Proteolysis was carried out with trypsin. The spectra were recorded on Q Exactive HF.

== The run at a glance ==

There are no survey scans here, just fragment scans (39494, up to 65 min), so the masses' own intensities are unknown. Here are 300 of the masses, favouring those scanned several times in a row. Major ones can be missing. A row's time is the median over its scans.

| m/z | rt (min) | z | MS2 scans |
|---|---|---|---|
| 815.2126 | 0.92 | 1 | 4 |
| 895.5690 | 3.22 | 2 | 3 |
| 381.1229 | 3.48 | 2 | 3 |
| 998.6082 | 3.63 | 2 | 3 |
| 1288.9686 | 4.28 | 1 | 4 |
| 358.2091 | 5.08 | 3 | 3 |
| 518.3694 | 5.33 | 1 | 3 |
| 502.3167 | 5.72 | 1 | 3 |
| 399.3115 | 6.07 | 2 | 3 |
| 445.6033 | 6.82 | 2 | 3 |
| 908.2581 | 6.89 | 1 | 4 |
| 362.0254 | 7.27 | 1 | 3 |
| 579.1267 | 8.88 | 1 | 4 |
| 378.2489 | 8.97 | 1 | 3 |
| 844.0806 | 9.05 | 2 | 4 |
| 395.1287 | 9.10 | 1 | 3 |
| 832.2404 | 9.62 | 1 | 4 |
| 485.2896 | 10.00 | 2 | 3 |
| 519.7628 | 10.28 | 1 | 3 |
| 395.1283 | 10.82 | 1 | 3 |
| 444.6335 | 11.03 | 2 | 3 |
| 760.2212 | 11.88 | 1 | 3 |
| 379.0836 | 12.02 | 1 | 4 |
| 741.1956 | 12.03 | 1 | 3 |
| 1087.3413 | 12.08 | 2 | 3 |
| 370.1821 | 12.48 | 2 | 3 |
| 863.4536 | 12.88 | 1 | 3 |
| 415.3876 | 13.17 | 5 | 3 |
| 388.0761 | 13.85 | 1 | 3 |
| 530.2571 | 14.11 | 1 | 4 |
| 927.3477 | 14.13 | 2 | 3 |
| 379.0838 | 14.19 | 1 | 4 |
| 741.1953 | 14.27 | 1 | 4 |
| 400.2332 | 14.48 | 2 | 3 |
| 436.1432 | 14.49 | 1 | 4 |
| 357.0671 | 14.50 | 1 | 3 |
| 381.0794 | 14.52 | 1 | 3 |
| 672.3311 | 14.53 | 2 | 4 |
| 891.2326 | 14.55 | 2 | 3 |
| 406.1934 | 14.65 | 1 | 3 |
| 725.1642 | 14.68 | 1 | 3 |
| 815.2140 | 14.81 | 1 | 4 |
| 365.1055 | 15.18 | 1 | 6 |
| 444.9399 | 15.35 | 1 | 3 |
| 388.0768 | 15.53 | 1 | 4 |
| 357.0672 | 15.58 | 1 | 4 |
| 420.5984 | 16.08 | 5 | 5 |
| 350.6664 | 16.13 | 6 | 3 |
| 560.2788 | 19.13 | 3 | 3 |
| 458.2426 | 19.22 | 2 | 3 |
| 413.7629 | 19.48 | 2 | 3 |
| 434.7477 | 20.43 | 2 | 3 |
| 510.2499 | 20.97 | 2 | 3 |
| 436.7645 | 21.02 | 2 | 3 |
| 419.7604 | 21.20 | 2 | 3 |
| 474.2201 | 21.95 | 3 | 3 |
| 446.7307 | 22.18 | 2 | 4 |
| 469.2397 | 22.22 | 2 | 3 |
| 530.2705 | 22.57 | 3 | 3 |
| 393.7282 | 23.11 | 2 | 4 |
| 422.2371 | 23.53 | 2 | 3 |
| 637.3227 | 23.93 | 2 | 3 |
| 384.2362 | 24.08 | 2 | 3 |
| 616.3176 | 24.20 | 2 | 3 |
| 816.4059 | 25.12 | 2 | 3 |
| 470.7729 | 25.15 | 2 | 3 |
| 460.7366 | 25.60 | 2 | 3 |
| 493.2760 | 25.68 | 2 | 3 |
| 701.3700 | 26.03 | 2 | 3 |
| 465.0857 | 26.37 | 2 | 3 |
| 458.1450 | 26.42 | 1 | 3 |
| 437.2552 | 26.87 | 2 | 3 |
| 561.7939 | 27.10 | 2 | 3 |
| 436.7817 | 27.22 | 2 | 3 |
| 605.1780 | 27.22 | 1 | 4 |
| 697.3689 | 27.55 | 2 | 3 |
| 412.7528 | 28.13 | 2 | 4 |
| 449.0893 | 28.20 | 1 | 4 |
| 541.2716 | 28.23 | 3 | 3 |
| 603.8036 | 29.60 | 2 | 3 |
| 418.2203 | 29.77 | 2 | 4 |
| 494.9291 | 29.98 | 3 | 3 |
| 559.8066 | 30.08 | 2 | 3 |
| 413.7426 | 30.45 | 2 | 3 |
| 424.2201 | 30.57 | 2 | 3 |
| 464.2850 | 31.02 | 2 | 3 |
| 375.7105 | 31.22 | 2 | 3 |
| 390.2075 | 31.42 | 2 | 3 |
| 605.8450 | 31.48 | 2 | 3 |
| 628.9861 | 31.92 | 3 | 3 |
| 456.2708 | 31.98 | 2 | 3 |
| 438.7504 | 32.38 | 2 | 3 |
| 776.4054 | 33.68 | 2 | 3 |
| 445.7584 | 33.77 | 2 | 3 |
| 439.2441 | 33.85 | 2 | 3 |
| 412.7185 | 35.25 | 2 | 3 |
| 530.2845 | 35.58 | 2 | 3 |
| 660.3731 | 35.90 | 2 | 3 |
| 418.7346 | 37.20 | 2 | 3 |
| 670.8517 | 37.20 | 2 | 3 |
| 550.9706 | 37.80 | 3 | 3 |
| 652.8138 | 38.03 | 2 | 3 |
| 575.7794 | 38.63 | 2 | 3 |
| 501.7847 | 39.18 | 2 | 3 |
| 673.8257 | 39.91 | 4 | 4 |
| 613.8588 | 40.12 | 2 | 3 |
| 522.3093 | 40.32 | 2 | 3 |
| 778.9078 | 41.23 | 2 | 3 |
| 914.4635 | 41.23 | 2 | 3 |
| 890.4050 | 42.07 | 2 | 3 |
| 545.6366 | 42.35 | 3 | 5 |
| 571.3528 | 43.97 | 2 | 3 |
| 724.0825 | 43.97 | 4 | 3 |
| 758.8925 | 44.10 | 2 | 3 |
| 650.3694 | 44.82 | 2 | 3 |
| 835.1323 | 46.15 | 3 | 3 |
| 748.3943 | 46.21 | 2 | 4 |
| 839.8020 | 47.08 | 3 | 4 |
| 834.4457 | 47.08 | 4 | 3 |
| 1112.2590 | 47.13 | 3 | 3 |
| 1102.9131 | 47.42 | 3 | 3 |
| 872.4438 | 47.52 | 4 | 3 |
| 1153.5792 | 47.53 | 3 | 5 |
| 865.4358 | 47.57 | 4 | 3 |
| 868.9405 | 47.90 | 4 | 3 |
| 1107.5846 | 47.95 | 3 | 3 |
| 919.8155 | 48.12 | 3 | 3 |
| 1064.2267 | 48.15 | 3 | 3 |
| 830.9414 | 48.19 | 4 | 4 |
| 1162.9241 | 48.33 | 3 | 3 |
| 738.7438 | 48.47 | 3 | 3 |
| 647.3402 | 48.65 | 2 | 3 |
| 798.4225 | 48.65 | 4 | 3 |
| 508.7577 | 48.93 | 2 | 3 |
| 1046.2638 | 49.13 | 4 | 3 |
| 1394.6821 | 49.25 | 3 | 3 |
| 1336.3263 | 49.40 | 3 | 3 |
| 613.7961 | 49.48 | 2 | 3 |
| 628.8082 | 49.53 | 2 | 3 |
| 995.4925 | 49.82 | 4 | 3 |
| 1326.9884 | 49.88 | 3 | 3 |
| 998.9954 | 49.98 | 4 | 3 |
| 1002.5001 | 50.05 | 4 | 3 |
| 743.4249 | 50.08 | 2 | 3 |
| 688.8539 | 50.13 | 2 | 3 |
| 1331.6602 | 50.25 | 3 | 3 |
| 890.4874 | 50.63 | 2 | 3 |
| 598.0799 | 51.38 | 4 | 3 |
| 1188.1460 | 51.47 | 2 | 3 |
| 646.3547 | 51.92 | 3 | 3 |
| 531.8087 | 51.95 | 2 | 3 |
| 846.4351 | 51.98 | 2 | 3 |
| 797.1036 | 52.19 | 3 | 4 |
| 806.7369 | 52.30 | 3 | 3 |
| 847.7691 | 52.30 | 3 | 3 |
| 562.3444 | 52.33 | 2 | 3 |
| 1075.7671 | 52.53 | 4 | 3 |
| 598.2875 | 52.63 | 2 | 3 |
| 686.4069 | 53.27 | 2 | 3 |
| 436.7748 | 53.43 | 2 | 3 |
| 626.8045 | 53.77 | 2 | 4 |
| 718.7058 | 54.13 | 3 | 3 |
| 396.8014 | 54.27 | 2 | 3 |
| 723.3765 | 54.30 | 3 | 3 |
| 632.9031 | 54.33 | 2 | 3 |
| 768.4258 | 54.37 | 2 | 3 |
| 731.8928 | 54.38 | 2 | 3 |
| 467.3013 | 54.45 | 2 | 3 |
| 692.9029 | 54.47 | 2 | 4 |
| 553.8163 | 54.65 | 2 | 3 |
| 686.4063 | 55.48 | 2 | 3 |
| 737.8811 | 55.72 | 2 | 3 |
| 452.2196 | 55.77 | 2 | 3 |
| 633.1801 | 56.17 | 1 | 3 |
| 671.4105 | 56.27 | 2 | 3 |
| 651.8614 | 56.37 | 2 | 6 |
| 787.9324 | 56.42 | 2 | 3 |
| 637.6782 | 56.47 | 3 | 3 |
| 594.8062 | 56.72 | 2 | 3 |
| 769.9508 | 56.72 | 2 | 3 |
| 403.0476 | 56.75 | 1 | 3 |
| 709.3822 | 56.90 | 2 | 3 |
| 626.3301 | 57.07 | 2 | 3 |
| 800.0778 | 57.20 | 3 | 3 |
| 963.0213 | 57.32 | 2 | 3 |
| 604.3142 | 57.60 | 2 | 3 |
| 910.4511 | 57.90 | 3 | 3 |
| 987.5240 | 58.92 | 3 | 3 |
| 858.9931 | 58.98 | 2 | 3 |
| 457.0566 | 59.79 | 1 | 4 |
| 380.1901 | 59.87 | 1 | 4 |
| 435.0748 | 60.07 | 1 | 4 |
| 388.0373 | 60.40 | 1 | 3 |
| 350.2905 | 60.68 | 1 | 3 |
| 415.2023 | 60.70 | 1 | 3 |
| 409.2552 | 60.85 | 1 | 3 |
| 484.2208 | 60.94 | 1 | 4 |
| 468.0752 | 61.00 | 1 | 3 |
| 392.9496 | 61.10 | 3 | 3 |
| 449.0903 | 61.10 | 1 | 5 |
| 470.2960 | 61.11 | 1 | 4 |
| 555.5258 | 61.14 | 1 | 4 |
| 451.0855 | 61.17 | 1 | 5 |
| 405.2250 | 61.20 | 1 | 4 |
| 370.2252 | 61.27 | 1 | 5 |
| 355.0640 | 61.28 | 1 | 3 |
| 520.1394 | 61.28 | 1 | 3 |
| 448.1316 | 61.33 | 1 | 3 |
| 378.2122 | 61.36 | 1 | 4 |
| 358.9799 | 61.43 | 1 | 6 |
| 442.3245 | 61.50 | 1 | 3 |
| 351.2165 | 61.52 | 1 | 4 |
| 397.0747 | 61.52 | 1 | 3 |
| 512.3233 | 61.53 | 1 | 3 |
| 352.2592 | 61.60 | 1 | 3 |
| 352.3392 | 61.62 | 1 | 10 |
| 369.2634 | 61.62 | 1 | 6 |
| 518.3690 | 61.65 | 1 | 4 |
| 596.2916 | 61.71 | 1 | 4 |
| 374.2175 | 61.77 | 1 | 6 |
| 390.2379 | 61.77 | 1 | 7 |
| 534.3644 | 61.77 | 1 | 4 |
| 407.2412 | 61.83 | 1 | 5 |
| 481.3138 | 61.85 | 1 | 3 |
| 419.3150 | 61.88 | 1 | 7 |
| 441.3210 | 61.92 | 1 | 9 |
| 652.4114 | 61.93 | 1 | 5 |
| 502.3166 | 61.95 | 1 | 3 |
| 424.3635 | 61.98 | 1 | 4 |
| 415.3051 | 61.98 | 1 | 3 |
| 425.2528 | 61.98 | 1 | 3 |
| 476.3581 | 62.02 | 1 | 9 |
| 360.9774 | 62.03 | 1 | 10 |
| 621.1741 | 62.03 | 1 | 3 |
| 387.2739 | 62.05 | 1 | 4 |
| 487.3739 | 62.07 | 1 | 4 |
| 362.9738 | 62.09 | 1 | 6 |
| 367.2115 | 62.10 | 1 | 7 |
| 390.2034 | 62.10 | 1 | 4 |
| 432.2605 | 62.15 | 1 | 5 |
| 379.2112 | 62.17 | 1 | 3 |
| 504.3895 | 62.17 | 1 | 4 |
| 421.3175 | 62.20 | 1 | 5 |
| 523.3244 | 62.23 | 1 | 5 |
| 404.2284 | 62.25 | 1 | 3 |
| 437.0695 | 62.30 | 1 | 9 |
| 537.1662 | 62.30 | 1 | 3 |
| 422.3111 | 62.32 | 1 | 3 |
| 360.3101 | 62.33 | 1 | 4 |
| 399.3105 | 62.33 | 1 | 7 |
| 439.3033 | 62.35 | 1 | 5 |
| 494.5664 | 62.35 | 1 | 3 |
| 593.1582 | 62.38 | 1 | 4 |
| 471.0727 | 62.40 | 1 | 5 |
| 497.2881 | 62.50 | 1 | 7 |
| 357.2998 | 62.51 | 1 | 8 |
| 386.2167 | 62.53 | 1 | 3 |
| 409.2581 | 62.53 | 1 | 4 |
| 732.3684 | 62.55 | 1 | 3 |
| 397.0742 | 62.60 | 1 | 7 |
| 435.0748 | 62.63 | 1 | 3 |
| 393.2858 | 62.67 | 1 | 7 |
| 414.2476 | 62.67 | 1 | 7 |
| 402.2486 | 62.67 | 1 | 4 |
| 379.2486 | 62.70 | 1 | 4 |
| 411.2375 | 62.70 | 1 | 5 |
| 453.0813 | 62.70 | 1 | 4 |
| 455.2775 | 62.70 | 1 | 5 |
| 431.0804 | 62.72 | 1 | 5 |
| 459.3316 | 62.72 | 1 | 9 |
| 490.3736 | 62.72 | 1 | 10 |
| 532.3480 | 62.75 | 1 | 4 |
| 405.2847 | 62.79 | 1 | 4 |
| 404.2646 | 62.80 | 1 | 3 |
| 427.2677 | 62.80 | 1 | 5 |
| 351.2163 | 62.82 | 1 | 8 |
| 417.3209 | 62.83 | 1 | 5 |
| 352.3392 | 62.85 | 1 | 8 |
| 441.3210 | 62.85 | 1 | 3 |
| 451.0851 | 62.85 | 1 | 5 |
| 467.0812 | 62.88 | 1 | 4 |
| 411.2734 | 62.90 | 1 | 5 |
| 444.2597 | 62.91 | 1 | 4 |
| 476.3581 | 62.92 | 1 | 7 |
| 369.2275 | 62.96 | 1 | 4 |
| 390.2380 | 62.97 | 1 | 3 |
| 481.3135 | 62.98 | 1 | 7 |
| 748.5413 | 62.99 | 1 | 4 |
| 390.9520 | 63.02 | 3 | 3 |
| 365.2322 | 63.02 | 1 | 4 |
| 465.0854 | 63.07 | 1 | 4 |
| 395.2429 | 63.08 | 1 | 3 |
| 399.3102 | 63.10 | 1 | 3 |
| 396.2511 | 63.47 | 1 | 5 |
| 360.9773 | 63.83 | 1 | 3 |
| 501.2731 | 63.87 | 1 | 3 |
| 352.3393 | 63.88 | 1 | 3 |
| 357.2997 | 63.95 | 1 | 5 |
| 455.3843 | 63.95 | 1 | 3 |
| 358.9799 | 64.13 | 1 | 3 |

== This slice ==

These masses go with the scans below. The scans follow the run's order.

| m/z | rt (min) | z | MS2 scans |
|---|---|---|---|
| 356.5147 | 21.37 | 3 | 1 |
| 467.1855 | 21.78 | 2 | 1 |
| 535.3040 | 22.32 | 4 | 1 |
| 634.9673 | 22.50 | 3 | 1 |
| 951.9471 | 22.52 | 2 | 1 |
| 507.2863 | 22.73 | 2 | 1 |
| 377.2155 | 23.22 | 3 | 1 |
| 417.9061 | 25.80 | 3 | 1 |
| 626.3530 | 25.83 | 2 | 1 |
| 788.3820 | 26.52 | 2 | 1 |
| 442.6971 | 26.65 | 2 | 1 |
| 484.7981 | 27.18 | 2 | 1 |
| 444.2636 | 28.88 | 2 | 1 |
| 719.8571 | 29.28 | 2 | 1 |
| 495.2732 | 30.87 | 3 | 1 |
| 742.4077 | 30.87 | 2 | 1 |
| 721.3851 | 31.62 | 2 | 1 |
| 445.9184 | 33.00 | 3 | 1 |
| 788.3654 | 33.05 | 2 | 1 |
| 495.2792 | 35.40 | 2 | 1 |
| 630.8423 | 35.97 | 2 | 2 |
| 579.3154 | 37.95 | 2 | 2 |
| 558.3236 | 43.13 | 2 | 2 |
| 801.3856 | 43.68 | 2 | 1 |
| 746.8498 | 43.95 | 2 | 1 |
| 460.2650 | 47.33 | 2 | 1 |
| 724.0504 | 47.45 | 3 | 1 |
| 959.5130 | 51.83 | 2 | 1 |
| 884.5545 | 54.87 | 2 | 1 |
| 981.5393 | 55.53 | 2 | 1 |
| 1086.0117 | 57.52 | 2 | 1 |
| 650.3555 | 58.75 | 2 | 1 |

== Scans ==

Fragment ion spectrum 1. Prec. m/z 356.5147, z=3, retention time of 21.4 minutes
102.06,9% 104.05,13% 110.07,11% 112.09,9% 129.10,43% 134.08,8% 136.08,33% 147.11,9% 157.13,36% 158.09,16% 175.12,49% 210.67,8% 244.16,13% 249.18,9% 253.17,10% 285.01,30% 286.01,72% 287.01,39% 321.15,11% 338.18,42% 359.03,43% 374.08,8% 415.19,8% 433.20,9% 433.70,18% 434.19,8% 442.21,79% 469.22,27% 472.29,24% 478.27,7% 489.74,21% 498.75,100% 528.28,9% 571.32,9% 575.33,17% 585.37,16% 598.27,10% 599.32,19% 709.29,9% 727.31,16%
Sequences that fit:
#1 ALREEMYR [99%]
What each peak is: imm. E at 102.06, imm. M at 104.05, imm. R-17 at 112.09, imm. Y at 136.08, a2 at 157.13, y1-17 at 158.09, y1 at 175.12, y2-17 at 321.15, y2 at 338.18, REE internal at 415.19, y6-18^2 at 433.20, y6-17^2 at 433.70, y6^2 at 442.21, y3 at 469.22, y7-18^2 at 489.74, y7^2 at 498.75, a5 at 571.32, y4 at 598.27, b5 at 599.32, y5-18 at 709.29, y5 at 727.31

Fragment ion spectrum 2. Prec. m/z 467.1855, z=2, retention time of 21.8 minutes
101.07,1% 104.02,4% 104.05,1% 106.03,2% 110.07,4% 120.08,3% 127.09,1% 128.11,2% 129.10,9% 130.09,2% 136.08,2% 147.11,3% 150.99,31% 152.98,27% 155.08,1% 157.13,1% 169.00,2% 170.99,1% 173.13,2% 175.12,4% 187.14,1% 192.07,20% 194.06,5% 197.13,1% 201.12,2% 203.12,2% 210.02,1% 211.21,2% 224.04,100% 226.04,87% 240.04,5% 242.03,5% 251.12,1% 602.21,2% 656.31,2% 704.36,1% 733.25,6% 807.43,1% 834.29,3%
Sequences that fit: no confident match

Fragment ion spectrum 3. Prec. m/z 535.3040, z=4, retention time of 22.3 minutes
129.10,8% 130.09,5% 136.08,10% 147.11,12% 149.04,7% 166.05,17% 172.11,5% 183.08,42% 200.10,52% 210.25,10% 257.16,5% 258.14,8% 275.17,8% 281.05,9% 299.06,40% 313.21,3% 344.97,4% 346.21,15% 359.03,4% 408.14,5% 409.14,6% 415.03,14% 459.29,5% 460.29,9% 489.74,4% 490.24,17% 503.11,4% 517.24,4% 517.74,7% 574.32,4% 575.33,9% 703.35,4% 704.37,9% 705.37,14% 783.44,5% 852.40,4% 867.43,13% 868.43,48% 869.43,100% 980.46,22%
Sequences that fit: not identified

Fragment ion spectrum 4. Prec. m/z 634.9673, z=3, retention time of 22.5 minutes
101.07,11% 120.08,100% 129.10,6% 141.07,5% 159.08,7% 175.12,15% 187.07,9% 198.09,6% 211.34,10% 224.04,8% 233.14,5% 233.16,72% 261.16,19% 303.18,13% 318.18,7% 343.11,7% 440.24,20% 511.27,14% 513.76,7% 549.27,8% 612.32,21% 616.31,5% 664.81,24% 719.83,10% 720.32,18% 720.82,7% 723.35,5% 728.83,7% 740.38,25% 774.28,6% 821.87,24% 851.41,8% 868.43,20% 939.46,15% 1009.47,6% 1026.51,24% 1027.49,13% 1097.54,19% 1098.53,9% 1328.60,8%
Sequences that fit:
#1 FLGEQGC[+71.0371]ASAQQTAHQR [90%]
What each peak is: imm. Q at 101.07, imm. F at 120.08, AS-18 internal at 141.07, AS internal at 159.08, y1 at 175.12, GE internal at 187.07, a2 at 233.16, b2 at 261.16, y2 at 303.18, b3 at 318.18, y3 at 440.24, y4 at 511.27, y9^2 at 513.76, y10^2 at 549.27, y5 at 612.32, y12^2 at 664.81, y13-18^2 at 719.83, y13-17^2 at 720.32, y6-17 at 723.35, y13^2 at 728.83, y6 at 740.38, y15^2 at 821.87, y7-17 at 851.41, y7 at 868.43, y8 at 939.46, y9-17 at 1009.47, y9 at 1026.51, y10 at 1097.54, y12 at 1328.60

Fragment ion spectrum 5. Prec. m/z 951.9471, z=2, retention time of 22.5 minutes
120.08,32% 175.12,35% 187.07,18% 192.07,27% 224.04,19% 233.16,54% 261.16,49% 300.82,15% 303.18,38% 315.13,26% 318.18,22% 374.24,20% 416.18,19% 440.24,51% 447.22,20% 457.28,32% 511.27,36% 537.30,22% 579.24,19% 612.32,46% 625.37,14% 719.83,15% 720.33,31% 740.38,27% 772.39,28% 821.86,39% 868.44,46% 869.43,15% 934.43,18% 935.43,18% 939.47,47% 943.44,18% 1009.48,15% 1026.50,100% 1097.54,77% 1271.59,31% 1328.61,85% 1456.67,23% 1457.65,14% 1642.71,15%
Same neutral mass as scan 4, in a different charge state and at about the same time. Shared peaks include that scan's y5, y6, y7, y8, y9, y10, y12 and y15^2.
Sequences that fit:
#1 FLGEQGC[+71.0371]ASAQQTAHQR [90%]
What each peak is: imm. F at 120.08, y1 at 175.12, GE internal at 187.07, a2 at 233.16, b2 at 261.16, y2 at 303.18, GEQ internal at 315.13, b3 at 318.18, y3 at 440.24, b4 at 447.22, y4 at 511.27, y5 at 612.32, y13-18^2 at 719.83, y13-17^2 at 720.33, y6 at 740.38, y15^2 at 821.86, y7 at 868.44, y8 at 939.47, p-17^2 at 943.44, y9-17 at 1009.48, y9 at 1026.50, y10 at 1097.54, y11 at 1271.59, y12 at 1328.61, y13 at 1456.67, y15 at 1642.71

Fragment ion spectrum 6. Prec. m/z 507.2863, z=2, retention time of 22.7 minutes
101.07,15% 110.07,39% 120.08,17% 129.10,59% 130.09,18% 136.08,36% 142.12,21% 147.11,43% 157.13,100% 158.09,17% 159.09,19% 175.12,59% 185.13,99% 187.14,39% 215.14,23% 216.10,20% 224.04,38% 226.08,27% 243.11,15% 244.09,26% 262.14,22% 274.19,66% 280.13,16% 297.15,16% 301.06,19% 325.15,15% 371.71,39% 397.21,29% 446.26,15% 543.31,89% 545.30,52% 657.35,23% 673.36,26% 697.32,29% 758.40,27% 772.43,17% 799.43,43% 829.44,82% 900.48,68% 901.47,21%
Sequences that fit:
#1 ITGPDNAVVK [85%]
What each peak is: y1-18 at 129.10, y1-17 at 130.09, y1 at 147.11, a2 at 187.14, b2 at 215.14, y7^2 at 371.71, y8 at 799.43, y9 at 900.48

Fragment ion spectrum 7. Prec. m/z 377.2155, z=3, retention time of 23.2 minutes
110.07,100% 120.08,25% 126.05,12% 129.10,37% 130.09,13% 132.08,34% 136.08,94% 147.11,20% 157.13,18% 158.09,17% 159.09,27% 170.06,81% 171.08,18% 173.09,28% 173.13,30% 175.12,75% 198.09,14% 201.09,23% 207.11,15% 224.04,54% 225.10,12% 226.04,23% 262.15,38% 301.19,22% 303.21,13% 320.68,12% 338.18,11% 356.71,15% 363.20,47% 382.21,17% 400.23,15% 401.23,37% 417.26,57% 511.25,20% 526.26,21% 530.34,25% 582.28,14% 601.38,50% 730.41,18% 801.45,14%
Sequences that fit:
#1 QSIAEAINKR [99%]
What each peak is: y1-17 at 158.09, y1 at 175.12, b2-18 at 198.09, y5^2 at 301.19, y2 at 303.21, y6-18^2 at 356.71, b4-18 at 382.21, y3-17 at 400.23, y7^2 at 401.23, y3 at 417.26, b5-18 at 511.25, y4 at 530.34, b6-18 at 582.28, y5 at 601.38, y6 at 730.41, y7 at 801.45

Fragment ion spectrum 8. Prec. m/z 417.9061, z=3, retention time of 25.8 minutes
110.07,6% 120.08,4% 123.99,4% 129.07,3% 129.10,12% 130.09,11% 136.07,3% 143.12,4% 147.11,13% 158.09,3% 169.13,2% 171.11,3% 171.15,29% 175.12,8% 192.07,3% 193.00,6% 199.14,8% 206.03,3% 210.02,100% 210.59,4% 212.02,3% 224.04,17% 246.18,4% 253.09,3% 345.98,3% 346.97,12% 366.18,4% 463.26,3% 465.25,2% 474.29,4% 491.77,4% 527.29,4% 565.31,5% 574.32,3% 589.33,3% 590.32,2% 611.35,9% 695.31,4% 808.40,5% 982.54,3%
Sequences that fit:
#1 VVAGSNIHDIVK [99%]
What each peak is: imm. H at 110.07, y1-18 at 129.10, y1-17 at 130.09, y1 at 147.11, a2 at 171.15, b2 at 199.14, y2 at 246.18, IHD internal at 366.18, y8^2 at 463.26, HDIV internal at 465.25, y4 at 474.29, y9^2 at 491.77, y10^2 at 527.29, y5 at 611.35, y9 at 982.54

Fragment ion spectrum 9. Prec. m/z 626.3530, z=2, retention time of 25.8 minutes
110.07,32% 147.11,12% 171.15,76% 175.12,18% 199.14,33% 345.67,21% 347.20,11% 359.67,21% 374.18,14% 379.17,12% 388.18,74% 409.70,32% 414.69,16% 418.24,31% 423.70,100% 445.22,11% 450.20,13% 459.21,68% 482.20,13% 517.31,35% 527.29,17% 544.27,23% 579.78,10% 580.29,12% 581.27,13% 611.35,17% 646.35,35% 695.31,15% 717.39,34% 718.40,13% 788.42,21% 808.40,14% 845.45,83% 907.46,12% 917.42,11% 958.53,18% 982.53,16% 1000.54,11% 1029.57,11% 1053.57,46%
The same neutral mass as scan 8, in a different charge state and at about the same time. The peaks in common include scan 8's b2, y1, y5, y9 and y10^2.
Sequences that fit:
#1 VVAGSNIHDIVK [90%]
What each peak is: imm. H at 110.07, y1 at 147.11, a2 at 171.15, b2 at 199.14, y10^2 at 527.29, y5 at 611.35, y9 at 982.53, y10 at 1053.57
Likely also present: AGTHDVHGAALGAAEVAATR, 3+, precursor 625.65. Ions: y1 at 175.12, y3 at 347.20, y4 at 418.24, b5 at 482.20, y5 at 517.31, b6 at 581.27, y6 at 646.35, y7 at 717.39, y8 at 788.42, y9 at 845.45, b10 at 917.42, y10 at 958.53, y11 at 1029.57

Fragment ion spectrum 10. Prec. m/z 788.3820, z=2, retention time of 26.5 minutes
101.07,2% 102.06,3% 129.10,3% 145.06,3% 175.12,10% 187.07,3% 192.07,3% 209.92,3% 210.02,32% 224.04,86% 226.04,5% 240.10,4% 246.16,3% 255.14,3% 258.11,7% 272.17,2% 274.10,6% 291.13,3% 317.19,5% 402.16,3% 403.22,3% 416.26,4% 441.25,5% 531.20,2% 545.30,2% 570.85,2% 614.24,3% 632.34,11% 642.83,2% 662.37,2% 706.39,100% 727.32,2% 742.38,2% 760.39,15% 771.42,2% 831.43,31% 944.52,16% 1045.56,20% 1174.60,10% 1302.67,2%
Sequences that fit:
#1 SGEQETLAQSEVAAR [99%]
What each peak is: imm. Q at 101.07, imm. E at 102.06, b2 at 145.06, y1 at 175.12, y2 at 246.16, b3 at 274.10, y3 at 317.19, b4 at 402.16, y4 at 416.26, b5 at 531.20, y5 at 545.30, b6-18 at 614.24, y6 at 632.34, y12-18^2 at 642.83, b7-18 at 727.32, y7-18 at 742.38, y7 at 760.39, y8 at 831.43, y9 at 944.52, y10 at 1045.56, y11 at 1174.60, y12 at 1302.67

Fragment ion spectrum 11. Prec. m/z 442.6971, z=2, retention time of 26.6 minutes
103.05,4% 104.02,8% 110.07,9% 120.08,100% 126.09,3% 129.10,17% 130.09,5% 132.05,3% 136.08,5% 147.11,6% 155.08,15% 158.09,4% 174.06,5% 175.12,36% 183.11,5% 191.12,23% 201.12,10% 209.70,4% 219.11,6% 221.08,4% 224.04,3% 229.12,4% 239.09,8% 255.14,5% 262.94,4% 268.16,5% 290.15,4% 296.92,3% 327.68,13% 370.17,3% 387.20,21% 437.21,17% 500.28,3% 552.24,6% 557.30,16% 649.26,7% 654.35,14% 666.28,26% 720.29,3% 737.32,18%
Sequences that fit:
#1 FANDFDR [99%]
What each peak is: imm. F at 120.08, y1-17 at 158.09, y1 at 175.12, a2 at 191.12, b2 at 219.11, y2 at 290.15, y3 at 437.21, y4 at 552.24, y5-17 at 649.26, y5 at 666.28, y6-17 at 720.29, y6 at 737.32

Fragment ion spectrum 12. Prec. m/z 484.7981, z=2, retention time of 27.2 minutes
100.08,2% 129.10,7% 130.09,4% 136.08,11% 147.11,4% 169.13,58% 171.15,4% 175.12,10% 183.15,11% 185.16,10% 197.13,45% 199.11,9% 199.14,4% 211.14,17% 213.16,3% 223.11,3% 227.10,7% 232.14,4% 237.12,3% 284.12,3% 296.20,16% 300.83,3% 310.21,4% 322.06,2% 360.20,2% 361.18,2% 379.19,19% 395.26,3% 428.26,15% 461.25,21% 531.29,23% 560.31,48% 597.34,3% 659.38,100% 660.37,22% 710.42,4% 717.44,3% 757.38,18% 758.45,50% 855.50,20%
Sequences that fit:
#1 IPVVVTNAR [99%]
What each peak is: PV-28 internal at 169.13, VV-28 internal at 171.15, y1 at 175.12, a2 at 183.15, PV internal at 197.13, VV internal at 199.14, b2 at 211.14, PVV internal at 296.20, b3 at 310.21, y3 at 360.20, PVVV internal at 395.26, y8^2 at 428.26, y4 at 461.25, y5 at 560.31, y6 at 659.38, y7 at 758.45, y8 at 855.50

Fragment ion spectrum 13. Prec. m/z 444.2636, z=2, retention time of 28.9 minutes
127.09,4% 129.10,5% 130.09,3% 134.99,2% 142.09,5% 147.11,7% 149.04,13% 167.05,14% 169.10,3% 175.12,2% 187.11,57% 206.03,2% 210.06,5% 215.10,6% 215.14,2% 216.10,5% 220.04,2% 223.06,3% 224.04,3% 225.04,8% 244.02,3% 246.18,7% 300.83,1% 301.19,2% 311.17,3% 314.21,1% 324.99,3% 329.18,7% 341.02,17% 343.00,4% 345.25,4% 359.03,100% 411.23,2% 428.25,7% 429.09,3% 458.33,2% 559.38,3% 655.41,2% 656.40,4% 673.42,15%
Sequences that fit:
#1 DVNTLVVK [99%]
What each peak is: y1-18 at 129.10, y1-17 at 130.09, y1 at 147.11, a2 at 187.11, b2 at 215.10, y2 at 246.18, NTL-18 internal at 311.17, TLV internal at 314.21, NTL internal at 329.18, y3 at 345.25, VNTL internal at 428.25, y4 at 458.33, y5 at 559.38, y6-18 at 655.41, y6 at 673.42

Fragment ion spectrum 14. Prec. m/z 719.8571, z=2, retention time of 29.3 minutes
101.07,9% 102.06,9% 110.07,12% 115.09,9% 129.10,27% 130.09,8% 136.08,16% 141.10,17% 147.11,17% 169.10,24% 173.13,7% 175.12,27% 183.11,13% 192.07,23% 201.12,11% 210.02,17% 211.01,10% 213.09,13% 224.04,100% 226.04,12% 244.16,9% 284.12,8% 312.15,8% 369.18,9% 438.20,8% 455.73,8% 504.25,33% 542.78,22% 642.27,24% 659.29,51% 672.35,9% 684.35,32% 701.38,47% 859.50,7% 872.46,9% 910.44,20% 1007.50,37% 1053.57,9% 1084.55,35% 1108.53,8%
Sequences that fit:
#1 VTETPPITC[+71.0371]SYR selected as M+1 [90%]
What each peak is: imm. E at 102.06, imm. Y at 136.08, a2 at 173.13, y1 at 175.12, b2-18 at 183.11, b2 at 201.12, b3-18 at 312.15, y7^2 at 455.73, y8^2 at 504.25, y7 at 910.44, y8 at 1007.50, y9 at 1108.53

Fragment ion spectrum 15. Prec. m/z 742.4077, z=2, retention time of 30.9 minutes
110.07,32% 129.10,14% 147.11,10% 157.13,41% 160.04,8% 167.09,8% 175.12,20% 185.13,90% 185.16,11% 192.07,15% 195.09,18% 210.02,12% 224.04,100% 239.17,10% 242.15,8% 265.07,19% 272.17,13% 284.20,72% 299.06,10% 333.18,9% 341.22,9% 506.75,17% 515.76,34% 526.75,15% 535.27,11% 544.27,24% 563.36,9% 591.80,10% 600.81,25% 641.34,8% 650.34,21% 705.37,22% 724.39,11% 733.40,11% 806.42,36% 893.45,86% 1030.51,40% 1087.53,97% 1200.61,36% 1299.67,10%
Sequences that fit:
#1 AIVIGHSTGGMLATR [99%]
What each peak is: imm. H at 110.07, a2 at 157.13, GH-28 internal at 167.09, y1 at 175.12, b2 at 185.13, GH internal at 195.09, b3 at 284.20, y10-18^2 at 506.75, y10^2 at 515.76, y11-18^2 at 535.27, y11^2 at 544.27, y12-18^2 at 591.80, y12^2 at 600.81, y13-18^2 at 641.34, y13^2 at 650.34, y7 at 705.37, p-18^2 at 733.40, y8 at 806.42, y9 at 893.45, y10 at 1030.51, y11 at 1087.53, y12 at 1200.61, y13 at 1299.67

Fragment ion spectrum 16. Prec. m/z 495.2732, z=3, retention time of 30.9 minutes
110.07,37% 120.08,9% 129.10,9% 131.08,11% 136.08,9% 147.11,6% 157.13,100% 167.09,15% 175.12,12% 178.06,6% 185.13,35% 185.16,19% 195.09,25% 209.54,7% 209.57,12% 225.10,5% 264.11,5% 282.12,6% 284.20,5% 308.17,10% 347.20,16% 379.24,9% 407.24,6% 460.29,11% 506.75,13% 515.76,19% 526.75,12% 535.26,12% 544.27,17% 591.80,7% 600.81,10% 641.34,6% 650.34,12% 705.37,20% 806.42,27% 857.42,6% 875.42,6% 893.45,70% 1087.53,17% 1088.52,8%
Same neutral mass as scan 15, in a different charge state and at about the same time. Recurring here: that scan's y7, y8, y9, y10^2, y11, y11^2, y12^2 and y13^2.
Sequences that fit:
#1 AIVIGHSTGGMLATR [99%]
What each peak is: imm. H at 110.07, a2 at 157.13, GH-28 internal at 167.09, y1 at 175.12, b2 at 185.13, GH internal at 195.09, HS internal at 225.10, GHS-18 internal at 264.11, GHS internal at 282.12, b3 at 284.20, IGH internal at 308.17, y3 at 347.20, VIGH internal at 407.24, y4 at 460.29, y10-18^2 at 506.75, y10^2 at 515.76, y11-18^2 at 535.26, y11^2 at 544.27, y12-18^2 at 591.80, y12^2 at 600.81, y13-18^2 at 641.34, y13^2 at 650.34, y7 at 705.37, y8 at 806.42, y9 at 893.45, y11 at 1087.53

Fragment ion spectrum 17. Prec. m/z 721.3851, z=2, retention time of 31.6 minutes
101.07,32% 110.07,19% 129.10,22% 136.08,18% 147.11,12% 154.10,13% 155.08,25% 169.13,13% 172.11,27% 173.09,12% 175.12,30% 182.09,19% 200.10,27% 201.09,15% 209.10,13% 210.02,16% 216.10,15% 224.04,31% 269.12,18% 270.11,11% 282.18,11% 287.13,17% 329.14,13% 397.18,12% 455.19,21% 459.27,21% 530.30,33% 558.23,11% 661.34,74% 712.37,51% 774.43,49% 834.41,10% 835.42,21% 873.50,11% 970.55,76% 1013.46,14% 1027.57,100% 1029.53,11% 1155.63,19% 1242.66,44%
Sequences that fit:
#1 QASQGPVIMAGAGVR [99%]
What each peak is: a1 at 101.07, GP internal at 155.08, a2 at 172.11, y1 at 175.12, b2-18 at 182.09, b2 at 200.10, SQ internal at 216.10, b3-18 at 269.12, b3-17 at 270.11, b3 at 287.13, b4-18 at 397.18, b5-17 at 455.19, y5 at 459.27, y6 at 530.30, y7 at 661.34, p-18^2 at 712.37, y8 at 774.43, y9 at 873.50, y10 at 970.55, y11 at 1027.57, y12 at 1155.63, y13 at 1242.66

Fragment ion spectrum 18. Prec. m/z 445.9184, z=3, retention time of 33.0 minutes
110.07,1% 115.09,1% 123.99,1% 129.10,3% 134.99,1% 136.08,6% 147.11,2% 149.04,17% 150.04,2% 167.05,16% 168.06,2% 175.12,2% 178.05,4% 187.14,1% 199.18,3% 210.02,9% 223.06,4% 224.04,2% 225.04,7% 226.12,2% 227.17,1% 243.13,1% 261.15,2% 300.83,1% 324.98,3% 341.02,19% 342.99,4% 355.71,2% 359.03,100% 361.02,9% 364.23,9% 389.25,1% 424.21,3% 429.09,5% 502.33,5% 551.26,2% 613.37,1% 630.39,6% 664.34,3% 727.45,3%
Sequences that fit:
#1 TLRKDIANYNK [60%]
What each peak is: y1-18 at 129.10, imm. Y at 136.08, y1 at 147.11, a2 at 187.14, y2 at 261.15, b6-17^2 at 355.71, b6^2 at 364.23, y3 at 424.21, b6 at 727.45

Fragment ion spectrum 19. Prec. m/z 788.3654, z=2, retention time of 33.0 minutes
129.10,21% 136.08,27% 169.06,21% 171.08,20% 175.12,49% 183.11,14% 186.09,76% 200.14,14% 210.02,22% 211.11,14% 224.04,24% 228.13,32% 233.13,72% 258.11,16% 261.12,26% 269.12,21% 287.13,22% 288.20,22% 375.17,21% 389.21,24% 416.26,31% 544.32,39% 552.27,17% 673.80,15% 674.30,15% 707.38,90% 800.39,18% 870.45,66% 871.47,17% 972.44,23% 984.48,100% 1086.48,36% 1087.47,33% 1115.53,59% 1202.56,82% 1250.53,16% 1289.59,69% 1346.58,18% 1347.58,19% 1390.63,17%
Sequences that fit:
#1 ANTSSMNYYQQLR [99%]
What each peak is: imm. Y at 136.08, b2-17 at 169.06, y1 at 175.12, b2 at 186.09, b3-18 at 269.12, b3 at 287.13, y2 at 288.20, y3 at 416.26, y4 at 544.32, y5 at 707.38, y6 at 870.45, y7 at 984.48, y8 at 1115.53, y9 at 1202.56, y10 at 1289.59, y11 at 1390.63

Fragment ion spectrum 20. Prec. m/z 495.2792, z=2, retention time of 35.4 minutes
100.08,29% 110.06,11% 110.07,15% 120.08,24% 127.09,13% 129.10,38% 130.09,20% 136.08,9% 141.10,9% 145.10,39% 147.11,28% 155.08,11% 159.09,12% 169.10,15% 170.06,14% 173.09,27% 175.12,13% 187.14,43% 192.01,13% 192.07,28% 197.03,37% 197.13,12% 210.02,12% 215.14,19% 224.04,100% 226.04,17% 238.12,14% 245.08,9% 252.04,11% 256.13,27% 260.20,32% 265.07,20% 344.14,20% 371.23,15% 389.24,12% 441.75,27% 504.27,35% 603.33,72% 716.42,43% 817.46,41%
Sequences that fit:
#1 ATTLVDELK [99%]
What each peak is: y1-18 at 129.10, y1-17 at 130.09, a2 at 145.10, y1 at 147.11, b2-18 at 155.08, b2 at 173.09, TL-28 internal at 187.14, TL-18 internal at 197.13, TL internal at 215.14, DE internal at 245.08, b3-18 at 256.13, y2 at 260.20, VDE internal at 344.14, y3-18 at 371.23, y3 at 389.24, y4 at 504.27, y5 at 603.33, y6 at 716.42, y7 at 817.46

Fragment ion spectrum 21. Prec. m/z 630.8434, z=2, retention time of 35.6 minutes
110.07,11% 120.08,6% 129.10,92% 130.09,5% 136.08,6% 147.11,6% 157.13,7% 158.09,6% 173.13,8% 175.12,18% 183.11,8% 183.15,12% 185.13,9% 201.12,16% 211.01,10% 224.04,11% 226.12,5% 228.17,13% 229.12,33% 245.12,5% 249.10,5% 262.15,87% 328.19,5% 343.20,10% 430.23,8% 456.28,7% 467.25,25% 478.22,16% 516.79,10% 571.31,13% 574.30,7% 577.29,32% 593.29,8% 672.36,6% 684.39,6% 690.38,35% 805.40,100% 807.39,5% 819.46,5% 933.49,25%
Sequences that fit:
#1 LDVKDIVTDSR [99%]
What each peak is: y1-17 at 158.09, y1 at 175.12, a2 at 201.12, VK internal at 228.17, b2 at 229.12, y2-17 at 245.12, y2 at 262.15, b3 at 328.19, DVK internal at 343.20, b4 at 456.28, y8^2 at 467.25, y4 at 478.22, y9^2 at 516.79, b5 at 571.31, y10^2 at 574.30, y5 at 577.29, y6-18 at 672.36, b6 at 684.39, y6 at 690.38, y7 at 805.40, y8 at 933.49

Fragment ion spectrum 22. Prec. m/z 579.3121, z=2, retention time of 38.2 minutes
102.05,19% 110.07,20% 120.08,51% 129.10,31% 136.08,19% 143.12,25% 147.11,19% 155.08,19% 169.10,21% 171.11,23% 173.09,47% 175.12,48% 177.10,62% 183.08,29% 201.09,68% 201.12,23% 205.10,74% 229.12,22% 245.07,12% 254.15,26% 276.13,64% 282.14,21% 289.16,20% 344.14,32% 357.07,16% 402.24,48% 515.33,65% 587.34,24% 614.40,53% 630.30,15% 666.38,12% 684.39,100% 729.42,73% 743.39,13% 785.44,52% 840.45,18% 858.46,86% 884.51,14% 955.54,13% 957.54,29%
Sequences that fit:
#1 EAVEDVILNR [99%]
What each peak is: a1 at 102.05, AV-28 internal at 143.12, AV internal at 171.11, a2 at 173.09, y1 at 175.12, b2-18 at 183.08, b2 at 201.09, VE-28 internal at 201.12, VE internal at 229.12, ED internal at 245.07, b3-18 at 282.14, y2 at 289.16, VED internal at 344.14, y3 at 402.24, y4 at 515.33, y5 at 614.40, y6 at 729.42, y7-18 at 840.45, y7 at 858.46, y8 at 957.54

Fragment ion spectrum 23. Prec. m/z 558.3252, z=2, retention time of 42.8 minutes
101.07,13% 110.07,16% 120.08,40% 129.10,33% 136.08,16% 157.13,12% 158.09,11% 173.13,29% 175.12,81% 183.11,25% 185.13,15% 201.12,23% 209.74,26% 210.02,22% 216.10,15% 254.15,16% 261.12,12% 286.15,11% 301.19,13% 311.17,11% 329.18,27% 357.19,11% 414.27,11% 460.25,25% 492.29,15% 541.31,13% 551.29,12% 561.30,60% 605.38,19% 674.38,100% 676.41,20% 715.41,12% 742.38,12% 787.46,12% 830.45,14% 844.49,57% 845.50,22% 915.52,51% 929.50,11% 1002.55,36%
Sequences that fit:
#1 LSAGILTGLDR [99%]
What each peak is: y1-17 at 158.09, a2 at 173.13, y1 at 175.12, b2-18 at 183.11, b2 at 201.12, SAG internal at 216.10, b3-18 at 254.15, a4 at 301.19, b4-18 at 311.17, b4 at 329.18, y4 at 460.25, y5 at 561.30, y6 at 674.38, y7 at 787.46, y8 at 844.49, y9 at 915.52, y10 at 1002.55

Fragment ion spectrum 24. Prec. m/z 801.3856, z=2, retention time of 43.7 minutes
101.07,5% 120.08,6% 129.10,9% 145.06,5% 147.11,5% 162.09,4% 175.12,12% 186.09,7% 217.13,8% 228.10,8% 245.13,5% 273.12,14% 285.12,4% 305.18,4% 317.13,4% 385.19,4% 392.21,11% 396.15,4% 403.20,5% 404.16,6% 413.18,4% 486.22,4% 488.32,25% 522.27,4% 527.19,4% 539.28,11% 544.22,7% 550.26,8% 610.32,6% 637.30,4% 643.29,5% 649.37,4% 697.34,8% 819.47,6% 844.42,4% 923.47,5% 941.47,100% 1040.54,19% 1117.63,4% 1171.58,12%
Sequences that fit:
#1 GTSGQMVPFSAFSSAK [99%]
What each peak is: imm. Q at 101.07, imm. F at 120.08, y1-18 at 129.10, SG internal at 145.06, y1 at 147.11, GQ internal at 186.09, PF-28 internal at 217.13, b3-18 at 228.10, PF internal at 245.13, SGQ internal at 273.12, b4-18 at 285.12, y3 at 305.18, GQM internal at 317.13, y4 at 392.21, PFSA internal at 403.20, SGQM internal at 404.16, b5-18 at 413.18, y5 at 539.28, b6-18 at 544.22, PFSAF internal at 550.26, y6 at 610.32, PFSAFS internal at 637.30, b7-18 at 643.29, y7 at 697.34, y8 at 844.42, y9-18 at 923.47, y9 at 941.47, y10 at 1040.54, y11 at 1171.58

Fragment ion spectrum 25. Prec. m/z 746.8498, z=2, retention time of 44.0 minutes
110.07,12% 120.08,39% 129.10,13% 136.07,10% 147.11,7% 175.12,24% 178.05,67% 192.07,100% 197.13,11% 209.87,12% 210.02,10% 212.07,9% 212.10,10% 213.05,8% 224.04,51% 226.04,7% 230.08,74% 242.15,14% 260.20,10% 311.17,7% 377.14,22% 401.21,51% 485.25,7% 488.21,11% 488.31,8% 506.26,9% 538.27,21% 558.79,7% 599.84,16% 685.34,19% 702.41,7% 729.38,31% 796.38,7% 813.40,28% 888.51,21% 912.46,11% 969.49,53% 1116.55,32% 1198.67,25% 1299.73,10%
Sequences that fit:
#1 DNFFGVQFHPER [99%]
What each peak is: imm. H at 110.07, imm. F at 120.08, y1 at 175.12, b2-18 at 212.07, b2-17 at 213.05, b2 at 230.08, b3 at 377.14, y3 at 401.21, y8^2 at 485.25, y4 at 538.27, y9^2 at 558.79, y5 at 685.34, y6-17 at 796.38, y6 at 813.40, y7 at 912.46, y8 at 969.49, y9 at 1116.55

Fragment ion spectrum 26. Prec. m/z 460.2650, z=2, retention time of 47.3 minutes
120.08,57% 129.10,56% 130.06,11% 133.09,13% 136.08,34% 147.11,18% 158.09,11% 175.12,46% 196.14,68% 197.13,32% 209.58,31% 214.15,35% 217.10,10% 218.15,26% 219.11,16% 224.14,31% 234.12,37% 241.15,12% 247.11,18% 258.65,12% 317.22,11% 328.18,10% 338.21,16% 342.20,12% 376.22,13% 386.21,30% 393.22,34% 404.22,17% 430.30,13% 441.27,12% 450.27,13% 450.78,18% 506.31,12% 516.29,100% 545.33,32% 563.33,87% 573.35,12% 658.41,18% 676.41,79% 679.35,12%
Sequences that fit:
#1 NFLDLVAK [70%]
#2 NFIDLVAK [25%]
The I/L forms fit the peaks equally well.
What each peak is for the leading candidate: imm. F at 120.08, y1-18 at 129.10, y1 at 147.11, y2 at 218.15, a2 at 234.12, y3 at 317.22, y4 at 430.30, y5 at 545.33, y6 at 658.41

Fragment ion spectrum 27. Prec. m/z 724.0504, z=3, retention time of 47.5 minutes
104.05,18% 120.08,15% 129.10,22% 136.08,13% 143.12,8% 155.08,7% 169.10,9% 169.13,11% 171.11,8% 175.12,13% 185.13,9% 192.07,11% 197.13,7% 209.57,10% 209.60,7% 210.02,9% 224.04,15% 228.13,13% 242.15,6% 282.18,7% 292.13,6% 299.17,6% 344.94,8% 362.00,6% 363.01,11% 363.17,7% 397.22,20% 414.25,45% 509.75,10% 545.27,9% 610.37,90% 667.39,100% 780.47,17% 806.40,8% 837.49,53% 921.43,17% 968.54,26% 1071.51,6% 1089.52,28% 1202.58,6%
Sequences that fit:
#1 IAGYAASGVDP[Oxidation]AIMGIGPVPAAR [75%]
#2 IAGYAASGVDPAIM[Oxidation]GIGPVPAAR [15%]
The peaks do not settle the modification site.
What each peak is for the leading candidate: imm. M at 104.05, imm. Y at 136.08, GI-28 internal at 143.12, GP internal at 155.08, PA internal at 169.10, PV-28 internal at 169.13, GI internal at 171.11, y1 at 175.12, b2 at 185.13, PV internal at 197.13, GIG internal at 228.13, b3 at 242.15, AGY internal at 292.13, AGYA internal at 363.17, y4-17 at 397.22, y4 at 414.25, y6 at 610.37, y7 at 667.39, y8 at 780.47, y9 at 837.49, y10 at 968.54, b12-18 at 1071.51, b12 at 1089.52

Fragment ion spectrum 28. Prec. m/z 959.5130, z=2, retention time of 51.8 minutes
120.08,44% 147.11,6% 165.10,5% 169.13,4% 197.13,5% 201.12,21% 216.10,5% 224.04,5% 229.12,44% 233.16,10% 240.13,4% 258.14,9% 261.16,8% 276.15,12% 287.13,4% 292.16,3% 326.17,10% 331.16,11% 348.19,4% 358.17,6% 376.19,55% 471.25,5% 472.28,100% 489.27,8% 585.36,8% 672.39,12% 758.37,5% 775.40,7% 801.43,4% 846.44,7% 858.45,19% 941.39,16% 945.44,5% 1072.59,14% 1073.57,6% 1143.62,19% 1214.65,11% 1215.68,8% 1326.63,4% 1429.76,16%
Sequences that fit:
#1 DLFISQAALTGESLPVEK [99%]
What each peak is: imm. F at 120.08, y1 at 147.11, PV-28 internal at 169.13, PV internal at 197.13, a2 at 201.12, SQ internal at 216.10, b2 at 229.12, LF-28 internal at 233.16, y2-18 at 258.14, LF internal at 261.16, y2 at 276.15, SQA internal at 287.13, PVE internal at 326.17, a3 at 348.19, b3-18 at 358.17, b3 at 376.19, b4-18 at 471.25, y4 at 472.28, b4 at 489.27, y5 at 585.36, y6 at 672.39, b7-17 at 758.37, b7 at 775.40, y7 at 801.43, b8 at 846.44, y8 at 858.45, y10 at 1072.59, y11 at 1143.62, y12 at 1214.65, y14 at 1429.76

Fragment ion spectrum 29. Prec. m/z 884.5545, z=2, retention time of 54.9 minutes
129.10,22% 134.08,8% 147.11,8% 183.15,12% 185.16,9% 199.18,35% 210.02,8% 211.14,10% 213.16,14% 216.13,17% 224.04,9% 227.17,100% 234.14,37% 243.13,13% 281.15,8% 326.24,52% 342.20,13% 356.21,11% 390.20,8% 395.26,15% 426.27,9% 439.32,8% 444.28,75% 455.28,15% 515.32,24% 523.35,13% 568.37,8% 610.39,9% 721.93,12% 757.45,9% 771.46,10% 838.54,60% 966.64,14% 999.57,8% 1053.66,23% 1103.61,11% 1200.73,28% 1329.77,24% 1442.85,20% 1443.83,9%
Sequences that fit:
#1 LLVLEFSKPLLAPLSK [99%]
What each peak is: y1-18 at 129.10, y1 at 147.11, PL-28 internal at 183.15, LV-28 internal at 185.16, a2 at 199.18, PL internal at 211.14, LV internal at 213.16, y2-18 at 216.13, b2 at 227.17, y2 at 234.14, LE internal at 243.13, b3 at 326.24, VLE internal at 342.20, LEF internal at 390.20, PLLA internal at 395.26, y4-18 at 426.27, b4 at 439.32, y4 at 444.28, LVLE internal at 455.28, y5 at 515.32, b5 at 568.37, y6-18 at 610.39, y13^2 at 721.93, y14^2 at 771.46, y8 at 838.54, y9 at 966.64, y10 at 1053.66, y11 at 1200.73, y12 at 1329.77, y13 at 1442.85

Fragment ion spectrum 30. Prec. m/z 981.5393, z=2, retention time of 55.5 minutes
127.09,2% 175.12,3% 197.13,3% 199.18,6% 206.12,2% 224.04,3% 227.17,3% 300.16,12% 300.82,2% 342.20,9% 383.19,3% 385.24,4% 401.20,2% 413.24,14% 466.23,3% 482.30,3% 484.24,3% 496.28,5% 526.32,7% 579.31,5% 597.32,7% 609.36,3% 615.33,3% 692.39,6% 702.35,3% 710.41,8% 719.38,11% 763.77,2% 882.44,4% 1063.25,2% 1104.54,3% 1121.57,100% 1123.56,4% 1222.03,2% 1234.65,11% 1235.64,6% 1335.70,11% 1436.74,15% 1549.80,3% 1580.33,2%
Sequences that fit:
#1 LIDALTTLPAAYPVFSNR [99%]
What each peak is: y1 at 175.12, PV internal at 197.13, a2 at 199.18, b2 at 227.17, IDA internal at 300.16, b3 at 342.20, a4 at 385.24, DALT internal at 401.20, b4 at 413.24, b5 at 526.32, b6-18 at 609.36, y6-17 at 702.35, b7-18 at 710.41, y6 at 719.38, y7 at 882.44, y10-17 at 1104.54, y10 at 1121.57, y11 at 1234.65, y12 at 1335.70, y13 at 1436.74

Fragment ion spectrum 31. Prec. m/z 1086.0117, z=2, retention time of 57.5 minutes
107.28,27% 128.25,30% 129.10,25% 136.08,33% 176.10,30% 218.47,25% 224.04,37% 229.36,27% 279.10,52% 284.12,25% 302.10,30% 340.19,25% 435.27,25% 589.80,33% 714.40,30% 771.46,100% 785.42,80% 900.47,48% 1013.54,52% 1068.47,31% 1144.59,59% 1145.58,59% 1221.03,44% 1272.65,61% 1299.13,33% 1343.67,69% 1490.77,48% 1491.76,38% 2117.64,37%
Sequences that fit:
#1 YDVSSEFAQMLDAHAAFLR [99%]
What each peak is: imm. Y at 136.08, b2 at 279.10, y3 at 435.27, y6 at 714.40, y8 at 900.47, y9 at 1013.54, y10 at 1144.59, y11 at 1272.65, y12 at 1343.67, y13 at 1490.77

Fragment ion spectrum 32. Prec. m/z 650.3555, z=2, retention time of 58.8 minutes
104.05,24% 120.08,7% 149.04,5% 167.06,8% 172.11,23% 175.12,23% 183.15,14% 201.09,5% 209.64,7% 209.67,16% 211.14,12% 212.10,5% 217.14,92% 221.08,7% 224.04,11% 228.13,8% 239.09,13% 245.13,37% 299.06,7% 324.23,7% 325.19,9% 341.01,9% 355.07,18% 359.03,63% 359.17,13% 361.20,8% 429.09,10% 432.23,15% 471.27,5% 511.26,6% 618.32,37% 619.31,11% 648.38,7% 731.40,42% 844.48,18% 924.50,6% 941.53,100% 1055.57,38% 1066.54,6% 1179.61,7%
Sequences that fit:
#1 MLNPLLWAWR [99%]
What each peak is: imm. M at 104.05, y1 at 175.12, PL-28 internal at 183.15, PL internal at 211.14, NP internal at 212.10, a2 at 217.14, LN internal at 228.13, b2 at 245.13, PLL internal at 324.23, LNP internal at 325.19, b3 at 359.17, y2 at 361.20, y3 at 432.23, y7^2 at 471.27, y4 at 618.32, y5 at 731.40, y6 at 844.48, y7-17 at 924.50, y7 at 941.53, y8 at 1055.57

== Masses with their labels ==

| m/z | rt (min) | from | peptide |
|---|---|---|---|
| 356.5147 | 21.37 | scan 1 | ALREEMYR |
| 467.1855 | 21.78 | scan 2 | unknown |
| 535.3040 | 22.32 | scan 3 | unknown |
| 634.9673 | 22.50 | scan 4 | FLGEQGC[+71.0371]ASAQQTAHQR |
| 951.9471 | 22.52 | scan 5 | FLGEQGC[+71.0371]ASAQQTAHQR |
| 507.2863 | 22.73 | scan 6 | ITGPDNAVVK |
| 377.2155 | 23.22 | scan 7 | QSIAEAINKR |
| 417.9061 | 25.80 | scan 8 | VVAGSNIHDIVK |
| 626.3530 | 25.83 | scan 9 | VVAGSNIHDIVK |
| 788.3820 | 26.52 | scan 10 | SGEQETLAQSEVAAR |
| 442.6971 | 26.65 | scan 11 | FANDFDR |
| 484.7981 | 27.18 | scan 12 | IPVVVTNAR |
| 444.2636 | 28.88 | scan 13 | DVNTLVVK |
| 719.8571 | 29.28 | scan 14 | VTETPPITC[+71.0371]SYR selected as M+1 |
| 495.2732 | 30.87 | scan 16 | AIVIGHSTGGMLATR |
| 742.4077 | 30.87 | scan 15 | AIVIGHSTGGMLATR |
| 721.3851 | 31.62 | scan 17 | QASQGPVIMAGAGVR |
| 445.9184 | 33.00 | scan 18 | TLRKDIANYNK (uncertain) |
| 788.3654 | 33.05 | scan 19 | ANTSSMNYYQQLR |
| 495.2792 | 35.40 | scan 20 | ATTLVDELK |
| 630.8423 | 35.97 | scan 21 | LDVKDIVTDSR |
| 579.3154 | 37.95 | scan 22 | EAVEDVILNR |
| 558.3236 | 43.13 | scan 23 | LSAGILTGLDR |
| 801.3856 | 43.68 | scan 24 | GTSGQMVPFSAFSSAK |
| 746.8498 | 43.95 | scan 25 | DNFFGVQFHPER |
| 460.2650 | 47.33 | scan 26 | NFLDLVAK (I or L uncertain) |
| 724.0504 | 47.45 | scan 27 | IAGYAASGVDP[Oxidation]AIMGIGPVPAAR (site uncertain) |
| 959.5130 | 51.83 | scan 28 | DLFISQAALTGESLPVEK |
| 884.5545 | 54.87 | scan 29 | LLVLEFSKPLLAPLSK |
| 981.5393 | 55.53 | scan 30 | LIDALTTLPAAYPVFSNR |
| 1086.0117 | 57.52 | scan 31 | YDVSSEFAQMLDAHAAFLR |
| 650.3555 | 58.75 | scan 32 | MLNPLLWAWR |